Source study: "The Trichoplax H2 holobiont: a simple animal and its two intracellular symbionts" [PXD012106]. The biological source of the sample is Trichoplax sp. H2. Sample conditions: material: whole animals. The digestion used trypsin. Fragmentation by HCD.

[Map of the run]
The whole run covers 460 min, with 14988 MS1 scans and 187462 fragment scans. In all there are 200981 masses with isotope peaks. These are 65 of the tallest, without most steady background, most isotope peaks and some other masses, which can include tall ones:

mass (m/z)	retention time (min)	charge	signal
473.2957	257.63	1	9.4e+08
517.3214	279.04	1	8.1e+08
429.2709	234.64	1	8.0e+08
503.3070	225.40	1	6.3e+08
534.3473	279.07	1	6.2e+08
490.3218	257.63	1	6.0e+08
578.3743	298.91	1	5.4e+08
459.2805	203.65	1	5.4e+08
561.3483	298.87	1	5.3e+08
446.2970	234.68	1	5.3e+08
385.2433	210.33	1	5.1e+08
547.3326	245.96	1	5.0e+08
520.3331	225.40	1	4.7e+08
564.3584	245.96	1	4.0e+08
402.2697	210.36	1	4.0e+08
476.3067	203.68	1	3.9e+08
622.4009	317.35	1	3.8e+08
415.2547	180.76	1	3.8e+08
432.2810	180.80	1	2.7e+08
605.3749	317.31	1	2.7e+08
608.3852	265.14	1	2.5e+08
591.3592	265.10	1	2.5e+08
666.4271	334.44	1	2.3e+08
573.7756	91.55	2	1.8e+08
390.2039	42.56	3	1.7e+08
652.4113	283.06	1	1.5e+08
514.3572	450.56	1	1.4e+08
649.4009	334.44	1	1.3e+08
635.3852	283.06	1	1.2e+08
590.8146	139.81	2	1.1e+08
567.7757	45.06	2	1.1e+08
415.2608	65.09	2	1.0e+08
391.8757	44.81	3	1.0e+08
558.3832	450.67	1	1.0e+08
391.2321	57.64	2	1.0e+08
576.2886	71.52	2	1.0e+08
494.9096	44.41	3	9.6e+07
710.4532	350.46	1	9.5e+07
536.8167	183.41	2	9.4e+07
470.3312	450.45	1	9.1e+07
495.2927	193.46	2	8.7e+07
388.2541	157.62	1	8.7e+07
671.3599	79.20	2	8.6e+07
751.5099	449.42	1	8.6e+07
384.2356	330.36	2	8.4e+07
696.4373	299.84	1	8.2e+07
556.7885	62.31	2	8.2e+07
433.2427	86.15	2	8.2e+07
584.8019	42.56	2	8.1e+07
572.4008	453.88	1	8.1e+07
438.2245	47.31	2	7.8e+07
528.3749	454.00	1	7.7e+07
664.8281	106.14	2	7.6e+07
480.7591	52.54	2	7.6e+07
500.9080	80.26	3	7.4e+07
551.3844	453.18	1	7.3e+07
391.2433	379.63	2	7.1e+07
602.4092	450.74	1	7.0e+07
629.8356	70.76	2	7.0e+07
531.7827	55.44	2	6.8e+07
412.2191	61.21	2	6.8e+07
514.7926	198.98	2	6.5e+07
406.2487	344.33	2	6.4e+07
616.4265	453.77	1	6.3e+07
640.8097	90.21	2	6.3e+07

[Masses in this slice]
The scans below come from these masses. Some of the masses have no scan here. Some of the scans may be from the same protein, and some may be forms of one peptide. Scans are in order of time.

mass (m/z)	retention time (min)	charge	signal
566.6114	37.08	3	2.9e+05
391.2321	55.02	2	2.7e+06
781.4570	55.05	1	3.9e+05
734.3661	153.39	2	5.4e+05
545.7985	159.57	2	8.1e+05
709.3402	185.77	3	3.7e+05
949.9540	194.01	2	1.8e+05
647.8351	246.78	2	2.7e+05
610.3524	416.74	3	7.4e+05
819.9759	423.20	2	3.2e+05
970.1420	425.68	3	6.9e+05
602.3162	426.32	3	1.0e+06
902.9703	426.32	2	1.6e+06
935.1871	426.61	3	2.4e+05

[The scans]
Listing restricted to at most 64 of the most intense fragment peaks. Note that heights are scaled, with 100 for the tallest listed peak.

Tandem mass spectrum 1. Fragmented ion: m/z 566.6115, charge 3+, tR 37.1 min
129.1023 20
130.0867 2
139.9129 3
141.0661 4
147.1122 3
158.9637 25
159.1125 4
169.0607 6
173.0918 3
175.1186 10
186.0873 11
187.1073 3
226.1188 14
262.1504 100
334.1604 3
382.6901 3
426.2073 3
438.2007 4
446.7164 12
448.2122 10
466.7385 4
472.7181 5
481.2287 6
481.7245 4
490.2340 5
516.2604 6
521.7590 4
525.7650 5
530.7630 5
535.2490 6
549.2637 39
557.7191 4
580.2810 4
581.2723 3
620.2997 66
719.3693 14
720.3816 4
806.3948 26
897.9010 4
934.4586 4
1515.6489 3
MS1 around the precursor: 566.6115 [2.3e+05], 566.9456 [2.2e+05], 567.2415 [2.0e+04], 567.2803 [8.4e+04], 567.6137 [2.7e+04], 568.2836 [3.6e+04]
Proposed sequence: ANKEHSPQSVATADSR [99%]
Fragment assignments: {"175.1186": "y1", "262.1504": "y2", "448.2122": "y4", "549.2637": "y5", "620.2997": "y6", "719.3693": "y7", "806.3948": "y8", "934.4586": "y9", "516.2604": "y10 2+", "186.0873": "b2", "580.2810": "b5", "334.1604": "b6 2+", "382.6901": "b7 2+", "446.7164": "b8 2+", "490.2340": "b9 2+", "169.0607": "b2-NH3", "438.2007": "b8-NH3 2+", "481.2287": "b9-H2O 2+", "481.7245": "b9-NH3 2+", "530.7630": "b10-H2O 2+", "159.1125": "int. SV-CO", "173.0918": "int. AT", "187.1073": "int. SV", "226.1188": "int. PQ"}

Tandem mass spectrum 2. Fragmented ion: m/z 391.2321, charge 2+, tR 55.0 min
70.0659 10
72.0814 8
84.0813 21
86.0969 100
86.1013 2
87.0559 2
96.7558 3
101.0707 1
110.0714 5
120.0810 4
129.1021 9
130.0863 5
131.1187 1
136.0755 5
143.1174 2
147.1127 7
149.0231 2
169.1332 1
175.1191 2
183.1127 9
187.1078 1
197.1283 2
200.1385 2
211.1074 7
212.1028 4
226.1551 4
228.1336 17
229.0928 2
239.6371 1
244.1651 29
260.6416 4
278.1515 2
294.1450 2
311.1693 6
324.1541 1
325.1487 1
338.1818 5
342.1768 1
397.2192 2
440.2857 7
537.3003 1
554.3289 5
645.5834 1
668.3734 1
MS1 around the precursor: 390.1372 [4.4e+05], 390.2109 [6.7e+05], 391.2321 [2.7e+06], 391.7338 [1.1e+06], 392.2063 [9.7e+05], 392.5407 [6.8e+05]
Proposed sequence: LNNPVPK [99%]
Fragment assignments: {"147.1127": "y1", "244.1651": "y2", "440.2857": "y4", "554.3289": "y5", "668.3734": "y6", "228.1336": "b2", "342.1768": "b3", "129.1021": "y1-H2O", "130.0863": "y1-NH3", "226.1551": "y2-H2O", "537.3003": "y5-NH3", "211.1074": "b2-NH3", "325.1487": "b3-NH3", "200.1385": "a2", "169.1332": "int. PV-CO", "197.1283": "int. PV", "212.1028": "int. NP", "229.0928": "int. NN", "311.1693": "int. NPV", "70.0659": "imm(P)", "72.0814": "imm(V)", "84.0813": "imm(K-NH3)", "86.0969": "imm(L/I)", "87.0559": "imm(N)"}

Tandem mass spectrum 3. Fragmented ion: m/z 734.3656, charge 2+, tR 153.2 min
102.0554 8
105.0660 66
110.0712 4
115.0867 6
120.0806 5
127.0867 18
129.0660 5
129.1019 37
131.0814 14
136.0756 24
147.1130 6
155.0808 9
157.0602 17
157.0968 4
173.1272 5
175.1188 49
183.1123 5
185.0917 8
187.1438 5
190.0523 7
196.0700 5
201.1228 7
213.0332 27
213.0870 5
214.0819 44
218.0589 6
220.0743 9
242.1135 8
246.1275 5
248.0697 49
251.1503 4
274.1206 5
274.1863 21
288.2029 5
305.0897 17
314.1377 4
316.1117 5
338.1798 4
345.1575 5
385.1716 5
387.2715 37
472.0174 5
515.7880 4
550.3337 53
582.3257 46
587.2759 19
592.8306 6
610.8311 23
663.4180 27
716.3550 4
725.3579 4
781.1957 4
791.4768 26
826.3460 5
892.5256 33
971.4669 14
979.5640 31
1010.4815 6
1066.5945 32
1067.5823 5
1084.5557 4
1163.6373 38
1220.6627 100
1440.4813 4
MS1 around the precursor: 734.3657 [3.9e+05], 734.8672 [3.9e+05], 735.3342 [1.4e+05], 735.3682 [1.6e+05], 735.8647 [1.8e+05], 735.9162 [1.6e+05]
Proposed sequence: SC[Carbamidomethyl]GPSSTQLYLVR [99%]
Fragment assignments: {"175.1188": "y1", "274.1863": "y2", "387.2715": "y3", "550.3337": "y4", "663.4180": "y5", "791.4768": "y6", "892.5256": "y7", "979.5640": "y8", "1066.5945": "y9", "1163.6373": "y10", "582.3257": "y10 2+", "1220.6627": "y11", "610.8311": "y11 2+", "248.0697": "b2", "305.0897": "b3", "220.0743": "a2", "725.3579": "parent-H2O 2+", "127.0867": "int. GP-CO", "155.0808": "int. GP", "157.0968": "int. PS-CO", "185.0917": "int. PS", "218.0589": "int. C[Carbamidomethyl]G", "242.1135": "int. GPS", "136.0756": "imm(Y)"}

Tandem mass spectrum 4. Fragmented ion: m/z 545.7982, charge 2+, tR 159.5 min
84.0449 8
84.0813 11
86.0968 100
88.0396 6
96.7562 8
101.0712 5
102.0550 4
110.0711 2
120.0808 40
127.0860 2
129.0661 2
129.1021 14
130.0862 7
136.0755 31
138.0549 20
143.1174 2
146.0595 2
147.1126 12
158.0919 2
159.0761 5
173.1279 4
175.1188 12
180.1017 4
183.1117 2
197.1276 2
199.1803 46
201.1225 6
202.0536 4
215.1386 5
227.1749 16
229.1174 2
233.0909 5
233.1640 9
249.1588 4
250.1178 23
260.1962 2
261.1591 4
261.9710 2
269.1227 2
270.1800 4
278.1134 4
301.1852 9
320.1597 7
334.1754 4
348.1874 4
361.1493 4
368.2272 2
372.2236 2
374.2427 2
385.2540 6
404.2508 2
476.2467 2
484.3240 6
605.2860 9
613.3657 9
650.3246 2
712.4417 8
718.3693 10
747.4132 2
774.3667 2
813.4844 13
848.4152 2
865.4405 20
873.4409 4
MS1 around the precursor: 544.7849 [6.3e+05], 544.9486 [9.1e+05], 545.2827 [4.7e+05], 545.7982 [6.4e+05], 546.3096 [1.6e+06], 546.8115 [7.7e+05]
Proposed sequence: NYTVEVPLR [99%]
Fragment assignments: {"175.1188": "y1", "385.2540": "y3", "484.3240": "y4", "613.3657": "y5", "712.4417": "y6", "813.4844": "y7", "278.1134": "b2", "158.0919": "y1-NH3", "368.2272": "y3-NH3", "361.1493": "b3-H2O", "250.1178": "a2", "84.0449": "imm(E-H2O)", "86.0968": "imm(L/I)", "102.0550": "imm(E)", "136.0755": "imm(Y)"}

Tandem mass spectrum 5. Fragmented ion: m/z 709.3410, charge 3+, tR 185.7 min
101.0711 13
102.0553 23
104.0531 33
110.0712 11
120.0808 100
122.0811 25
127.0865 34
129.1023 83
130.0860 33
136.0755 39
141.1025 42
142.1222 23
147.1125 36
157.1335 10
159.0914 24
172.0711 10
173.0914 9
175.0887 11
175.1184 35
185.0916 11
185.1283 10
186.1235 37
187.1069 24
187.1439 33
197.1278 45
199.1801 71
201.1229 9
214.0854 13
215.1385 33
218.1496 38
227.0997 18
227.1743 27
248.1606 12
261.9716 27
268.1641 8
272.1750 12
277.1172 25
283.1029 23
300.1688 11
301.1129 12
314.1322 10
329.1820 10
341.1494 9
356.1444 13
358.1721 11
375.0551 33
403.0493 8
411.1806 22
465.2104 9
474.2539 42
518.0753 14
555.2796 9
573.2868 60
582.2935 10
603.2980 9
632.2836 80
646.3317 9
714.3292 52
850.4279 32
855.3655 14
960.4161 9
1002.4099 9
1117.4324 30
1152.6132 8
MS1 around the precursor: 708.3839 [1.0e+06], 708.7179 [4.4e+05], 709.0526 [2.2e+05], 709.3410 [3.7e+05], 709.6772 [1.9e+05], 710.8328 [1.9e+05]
Proposed sequence: EGNLSVVPPTDC[Carbamidomethyl]ANVPEEAK [90%]
Fragment assignments: {"147.1125": "y1", "218.1496": "y2", "573.2868": "y5", "714.3292": "y13 2+", "301.1129": "b3", "129.1023": "y1-H2O", "130.0860": "y1-NH3", "201.1229": "y2-NH3", "329.1820": "y3-H2O", "555.2796": "y5-H2O", "283.1029": "b3-H2O", "102.0553": "a1"}

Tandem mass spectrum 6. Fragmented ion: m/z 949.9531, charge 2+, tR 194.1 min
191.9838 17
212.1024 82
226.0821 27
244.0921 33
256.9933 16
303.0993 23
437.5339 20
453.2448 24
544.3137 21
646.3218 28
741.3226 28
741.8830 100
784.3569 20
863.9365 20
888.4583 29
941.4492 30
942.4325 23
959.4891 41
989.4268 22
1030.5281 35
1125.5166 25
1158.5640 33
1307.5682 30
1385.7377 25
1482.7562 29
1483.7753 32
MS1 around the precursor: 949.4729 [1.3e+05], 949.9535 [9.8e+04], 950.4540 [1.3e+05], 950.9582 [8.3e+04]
Proposed sequence: [Acetyl]-MENPNIQAALENNRDK [99%]
Fragment assignments: {"646.3218": "y5", "888.4583": "y7", "959.4891": "y8", "1030.5281": "y9", "1158.5640": "y10", "1385.7377": "y12", "1482.7562": "y13", "741.8830": "y13 2+", "303.0993": "b2", "741.3226": "b6", "941.4492": "parent-NH3 2+", "212.1024": "int. NP", "226.0821": "int. EN-H2O", "244.0921": "int. EN", "453.2448": "int. PNIQ"}

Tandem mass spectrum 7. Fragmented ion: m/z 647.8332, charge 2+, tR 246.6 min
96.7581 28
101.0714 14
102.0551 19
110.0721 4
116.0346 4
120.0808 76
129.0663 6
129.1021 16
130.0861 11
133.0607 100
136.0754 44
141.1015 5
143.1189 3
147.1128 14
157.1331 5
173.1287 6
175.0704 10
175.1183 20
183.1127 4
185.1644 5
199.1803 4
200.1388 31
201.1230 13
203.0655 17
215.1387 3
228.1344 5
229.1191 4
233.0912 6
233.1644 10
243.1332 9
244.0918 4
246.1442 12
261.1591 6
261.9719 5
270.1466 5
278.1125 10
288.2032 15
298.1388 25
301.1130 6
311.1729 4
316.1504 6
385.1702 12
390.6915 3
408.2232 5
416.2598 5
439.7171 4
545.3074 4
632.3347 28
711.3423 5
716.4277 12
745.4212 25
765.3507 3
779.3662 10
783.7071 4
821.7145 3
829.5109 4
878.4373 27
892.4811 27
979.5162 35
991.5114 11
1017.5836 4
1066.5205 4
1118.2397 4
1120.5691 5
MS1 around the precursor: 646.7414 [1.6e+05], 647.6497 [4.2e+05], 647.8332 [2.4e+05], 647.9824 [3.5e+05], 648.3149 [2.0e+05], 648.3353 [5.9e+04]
Proposed sequence: DSLSFLSEQIR [99%]
Fragment assignments: {"175.1183": "y1", "288.2032": "y2", "416.2598": "y3", "545.3074": "y4", "632.3347": "y5", "745.4212": "y6", "892.4811": "y7", "979.5162": "y8", "203.0655": "b2", "316.1504": "b3", "298.1388": "b3-H2O", "385.1702": "b4-H2O", "175.0704": "a2", "101.0714": "imm(Q)", "102.0551": "imm(E)", "120.0808": "imm(F)"}

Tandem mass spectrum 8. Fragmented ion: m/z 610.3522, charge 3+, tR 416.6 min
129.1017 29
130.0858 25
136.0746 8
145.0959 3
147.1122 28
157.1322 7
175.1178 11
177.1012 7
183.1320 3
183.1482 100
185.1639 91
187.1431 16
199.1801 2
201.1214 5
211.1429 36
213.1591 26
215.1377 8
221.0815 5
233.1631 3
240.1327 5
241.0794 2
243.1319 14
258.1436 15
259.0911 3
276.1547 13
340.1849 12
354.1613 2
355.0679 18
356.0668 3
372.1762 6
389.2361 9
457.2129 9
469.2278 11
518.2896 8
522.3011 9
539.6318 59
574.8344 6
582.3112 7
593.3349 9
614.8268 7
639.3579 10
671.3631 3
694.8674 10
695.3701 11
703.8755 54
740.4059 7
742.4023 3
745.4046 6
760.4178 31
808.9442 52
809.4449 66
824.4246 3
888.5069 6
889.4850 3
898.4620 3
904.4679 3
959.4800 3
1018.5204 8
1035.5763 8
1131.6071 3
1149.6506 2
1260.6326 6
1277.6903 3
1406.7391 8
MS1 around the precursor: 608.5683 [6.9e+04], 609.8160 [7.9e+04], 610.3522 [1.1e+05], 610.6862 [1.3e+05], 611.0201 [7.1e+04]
Proposed sequence: IVPIEELFTRLELEK [99%]
Fragment assignments: {"147.1122": "y1", "276.1547": "y2", "389.2361": "y3", "888.5069": "y7", "1035.5763": "y8", "574.8344": "y9 2+", "1277.6903": "y10", "639.3579": "y10 2+", "1406.7391": "y11", "703.8755": "y11 2+", "760.4178": "y12 2+", "808.9442": "y13 2+", "539.6318": "y13 3+", "213.1591": "b2", "129.1017": "y1-H2O", "130.0858": "y1-NH3", "258.1436": "y2-H2O", "694.8674": "y11-H2O 2+", "695.3701": "y11-NH3 2+", "185.1639": "a2", "183.1482": "int. PI-CO", "211.1429": "int. PI", "215.1377": "int. IE-CO", "241.0794": "int. EE-H2O", "243.1319": "int. IE", "259.0911": "int. EE", "340.1849": "int. PIE", "354.1613": "int. IEE-H2O", "372.1762": "int. IEE", "469.2278": "int. PIEE", "582.3112": "int. PIEEL", "809.4449": "y13 2+ iso1"}

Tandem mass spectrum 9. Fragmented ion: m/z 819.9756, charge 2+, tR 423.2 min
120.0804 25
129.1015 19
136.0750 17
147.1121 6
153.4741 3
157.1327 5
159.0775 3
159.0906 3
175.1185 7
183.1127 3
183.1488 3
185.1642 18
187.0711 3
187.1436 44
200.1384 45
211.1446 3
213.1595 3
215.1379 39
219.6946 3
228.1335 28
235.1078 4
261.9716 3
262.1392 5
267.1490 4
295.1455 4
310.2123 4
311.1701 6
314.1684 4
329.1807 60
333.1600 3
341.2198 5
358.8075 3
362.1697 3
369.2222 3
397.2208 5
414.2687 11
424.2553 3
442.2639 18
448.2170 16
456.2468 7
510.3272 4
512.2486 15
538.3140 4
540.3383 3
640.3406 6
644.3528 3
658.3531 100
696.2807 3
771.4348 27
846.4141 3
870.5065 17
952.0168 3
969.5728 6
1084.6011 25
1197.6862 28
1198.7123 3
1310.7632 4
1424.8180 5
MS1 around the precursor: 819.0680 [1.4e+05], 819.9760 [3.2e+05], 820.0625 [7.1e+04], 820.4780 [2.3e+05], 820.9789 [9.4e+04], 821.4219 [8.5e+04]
Proposed sequence: TLNILDVVIPLWDK [99%]
Fragment assignments: {"147.1121": "y1", "262.1392": "y2", "448.2170": "y3", "658.3531": "y5", "771.4348": "y6", "870.5065": "y7", "969.5728": "y8", "1084.6011": "y9", "1197.6862": "y10", "1310.7632": "y11", "1424.8180": "y12", "215.1379": "b2", "329.1807": "b3", "442.2639": "b4", "129.1015": "y1-H2O", "640.3406": "y5-H2O", "311.1701": "b3-H2O", "424.2553": "b4-H2O", "187.1436": "a2", "414.2687": "a4", "183.1488": "int. IP-CO", "185.1642": "int. VI-CO", "200.1384": "int. LN-CO", "211.1446": "int. IP", "213.1595": "int. VI", "228.1335": "int. LN", "310.2123": "int. VIP", "314.1684": "int. DVV", "341.2198": "int. LNI", "397.2208": "int. PLW", "456.2468": "int. NILD", "512.2486": "int. PLWD", "159.0906": "imm(W)"}

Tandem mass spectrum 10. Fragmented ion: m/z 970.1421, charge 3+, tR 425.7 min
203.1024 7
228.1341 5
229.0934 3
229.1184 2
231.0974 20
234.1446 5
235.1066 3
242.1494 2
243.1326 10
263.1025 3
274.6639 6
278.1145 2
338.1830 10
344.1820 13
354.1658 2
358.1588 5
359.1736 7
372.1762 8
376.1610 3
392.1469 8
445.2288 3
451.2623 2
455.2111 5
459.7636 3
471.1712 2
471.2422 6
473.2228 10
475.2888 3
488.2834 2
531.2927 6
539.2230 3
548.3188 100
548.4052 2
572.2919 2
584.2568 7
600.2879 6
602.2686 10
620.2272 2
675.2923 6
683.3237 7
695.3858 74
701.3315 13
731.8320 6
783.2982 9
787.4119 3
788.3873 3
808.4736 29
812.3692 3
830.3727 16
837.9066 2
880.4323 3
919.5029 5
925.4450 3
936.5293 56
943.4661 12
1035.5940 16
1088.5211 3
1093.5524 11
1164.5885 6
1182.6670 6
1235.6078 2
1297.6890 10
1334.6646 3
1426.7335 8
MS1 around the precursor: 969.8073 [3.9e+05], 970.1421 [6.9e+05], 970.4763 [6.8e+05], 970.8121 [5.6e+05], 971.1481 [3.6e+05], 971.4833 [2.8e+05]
Proposed sequence: unassigned

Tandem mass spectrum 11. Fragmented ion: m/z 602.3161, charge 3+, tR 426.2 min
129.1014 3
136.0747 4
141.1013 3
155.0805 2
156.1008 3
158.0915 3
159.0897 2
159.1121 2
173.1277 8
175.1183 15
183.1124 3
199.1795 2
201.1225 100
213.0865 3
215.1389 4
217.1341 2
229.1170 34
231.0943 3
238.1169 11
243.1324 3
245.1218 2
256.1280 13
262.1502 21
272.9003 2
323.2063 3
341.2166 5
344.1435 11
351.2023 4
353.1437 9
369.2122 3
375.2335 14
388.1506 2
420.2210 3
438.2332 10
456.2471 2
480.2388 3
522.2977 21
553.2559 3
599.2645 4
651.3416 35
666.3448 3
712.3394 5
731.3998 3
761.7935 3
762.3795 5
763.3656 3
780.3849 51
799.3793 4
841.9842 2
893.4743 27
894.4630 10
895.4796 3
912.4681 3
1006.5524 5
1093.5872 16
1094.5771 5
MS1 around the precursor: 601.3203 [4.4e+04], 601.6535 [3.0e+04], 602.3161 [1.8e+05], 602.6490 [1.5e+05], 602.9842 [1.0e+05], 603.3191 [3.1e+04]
Proposed sequence: DLDPGTISLIEEFLSR [99%]
Fragment assignments: {"175.1183": "y1", "262.1502": "y2", "375.2335": "y3", "522.2977": "y4", "651.3416": "y5", "780.3849": "y6", "893.4743": "y7", "1006.5524": "y8", "1093.5872": "y9", "731.3998": "y13 2+", "229.1170": "b2", "344.1435": "b3", "599.2645": "b6", "799.3793": "b8", "912.4681": "b9", "158.0915": "y1-NH3", "245.1218": "y2-NH3", "762.3795": "y6-H2O", "763.3656": "y6-NH3", "438.2332": "y7-H2O 2+", "201.1225": "a2", "155.0805": "int. PG", "213.0865": "int. DP", "215.1389": "int. TI", "238.1169": "int. PGT-H2O", "243.1324": "int. IE", "256.1280": "int. PGT", "369.2122": "int. PGTI"}

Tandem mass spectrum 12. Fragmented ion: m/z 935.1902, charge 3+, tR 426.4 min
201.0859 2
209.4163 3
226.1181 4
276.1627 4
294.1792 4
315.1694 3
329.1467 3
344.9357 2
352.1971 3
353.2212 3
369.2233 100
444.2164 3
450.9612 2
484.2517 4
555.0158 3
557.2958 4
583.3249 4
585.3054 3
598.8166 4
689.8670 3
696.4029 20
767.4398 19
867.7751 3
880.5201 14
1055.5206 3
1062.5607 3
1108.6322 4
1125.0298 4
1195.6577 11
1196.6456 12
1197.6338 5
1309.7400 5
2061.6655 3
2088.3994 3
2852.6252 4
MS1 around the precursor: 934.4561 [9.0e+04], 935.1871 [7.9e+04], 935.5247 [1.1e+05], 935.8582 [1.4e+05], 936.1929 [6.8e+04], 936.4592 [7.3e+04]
Proposed sequence: AEDKLPTLVDNLSVISEVIAIVDPPR [90%]
Fragment assignments: {"369.2233": "y3", "484.2517": "y4", "583.3249": "y5", "696.4029": "y6", "767.4398": "y7", "880.5201": "y8", "1108.6322": "y10", "1195.6577": "y11", "201.0859": "b2", "444.2164": "b4", "557.2958": "b5", "598.8166": "b11 2+", "352.1971": "y3-NH3", "689.8670": "b13-H2O 2+", "329.1467": "int. VDN"}

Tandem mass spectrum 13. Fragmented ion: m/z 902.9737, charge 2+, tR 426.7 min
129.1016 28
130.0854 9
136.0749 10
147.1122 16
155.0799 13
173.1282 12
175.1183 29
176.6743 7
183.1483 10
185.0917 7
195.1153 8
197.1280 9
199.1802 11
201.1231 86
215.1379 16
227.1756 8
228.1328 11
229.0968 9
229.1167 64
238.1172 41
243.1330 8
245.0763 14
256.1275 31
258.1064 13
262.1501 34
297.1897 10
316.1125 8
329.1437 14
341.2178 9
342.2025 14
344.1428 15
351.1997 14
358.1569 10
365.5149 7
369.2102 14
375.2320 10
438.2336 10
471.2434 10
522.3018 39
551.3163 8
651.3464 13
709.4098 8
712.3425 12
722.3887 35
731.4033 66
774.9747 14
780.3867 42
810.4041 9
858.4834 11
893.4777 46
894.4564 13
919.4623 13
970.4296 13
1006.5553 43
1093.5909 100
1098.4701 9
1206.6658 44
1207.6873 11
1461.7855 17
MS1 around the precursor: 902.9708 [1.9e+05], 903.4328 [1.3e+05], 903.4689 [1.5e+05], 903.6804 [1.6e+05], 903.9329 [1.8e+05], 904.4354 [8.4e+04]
Same neutral mass as scan 11, in a different charge state. The peaks in common include that scan's y3, y4, y5, y6, y7, y8, y9 and y13 2+.
Proposed sequence: DLDPGTISLIEEFLSR [99%]
Fragment assignments: {"175.1183": "y1", "262.1501": "y2", "375.2320": "y3", "522.3018": "y4", "651.3464": "y5", "780.3867": "y6", "893.4777": "y7", "1006.5553": "y8", "1093.5909": "y9", "1206.6658": "y10", "1461.7855": "y13", "731.4033": "y13 2+", "229.1167": "b2", "344.1428": "b3", "712.3425": "b7", "722.3887": "y13-H2O 2+", "201.1231": "a2", "894.4564": "parent-NH3 2+", "155.0799": "int. PG", "197.1280": "int. TI-H2O", "199.1802": "int. LI-CO", "215.1379": "int. TI", "227.1756": "int. LI", "238.1172": "int. PGT-H2O", "243.1330": "int. IE", "256.1275": "int. PGT", "369.2102": "int. PGTI"}

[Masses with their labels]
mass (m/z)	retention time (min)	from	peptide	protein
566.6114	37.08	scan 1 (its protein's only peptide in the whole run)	ANKEHSPQSVATADSR	Uncharacterized protein (B3RJA3) (rests on one peptide)
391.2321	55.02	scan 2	LNNPVPK	Death domain-containing protein (B3S5E1)
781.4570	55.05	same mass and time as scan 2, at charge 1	LNNPVPK	Death domain-containing protein (B3S5E1)
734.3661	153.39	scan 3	SC[Carbamidomethyl]GPSSTQLYLVR	Cytoplasmic FMR1-interacting protein (B3S9J3)
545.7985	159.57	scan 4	NYTVEVPLR	Cytoplasmic FMR1-interacting protein (B3S9J3)
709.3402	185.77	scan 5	EGNLSVVPPTDC[Carbamidomethyl]ANVPEEAK	tRNA (uracil(54)-C(5))-methyltransferase (B3S5B9)
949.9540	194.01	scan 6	[Acetyl]-MENPNIQAALENNRDK	Death domain-containing protein (B3S5E1)
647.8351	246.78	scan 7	DSLSFLSEQIR	Cytoplasmic FMR1-interacting protein (B3S9J3)
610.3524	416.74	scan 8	IVPIEELFTRLELEK	Death domain-containing protein (B3S5E1)
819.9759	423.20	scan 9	TLNILDVVIPLWDK	tRNA (uracil(54)-C(5))-methyltransferase (B3S5B9)
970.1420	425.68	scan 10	not assigned	-
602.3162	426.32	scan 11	DLDPGTISLIEEFLSR	Cytoplasmic FMR1-interacting protein (B3S9J3)
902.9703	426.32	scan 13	DLDPGTISLIEEFLSR	Cytoplasmic FMR1-interacting protein (B3S9J3)
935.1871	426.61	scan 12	AEDKLPTLVDNLSVISEVIAIVDPPR	tRNA (uracil(54)-C(5))-methyltransferase (B3S5B9)

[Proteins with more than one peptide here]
- Scans 2, 6 and 8: 3 peptides of Death domain-containing protein (TRIADDRAFT_59584, B3S5E1, Trichoplax adhaerens). These scans cover residues 1-16, 20-34 and 100-106 of its 220 residues.
- Scans 3, 4, 7, 11 and 13: 4 peptides of Cytoplasmic FMR1-interacting protein (TRIADDRAFT_31791, B3S9J3, Trichoplax adhaerens). These scans cover residues 536-557, 578-593 and 1071-1081 of its 1241 residues.
- Scans 5, 9 and 12: 3 peptides of tRNA (uracil(54)-C(5))-methyltransferase (TRIADDRAFT_59271, B3S5B9, Trichoplax adhaerens). These scans cover residues 154-167, 237-256 and 456-481 of its 556 residues.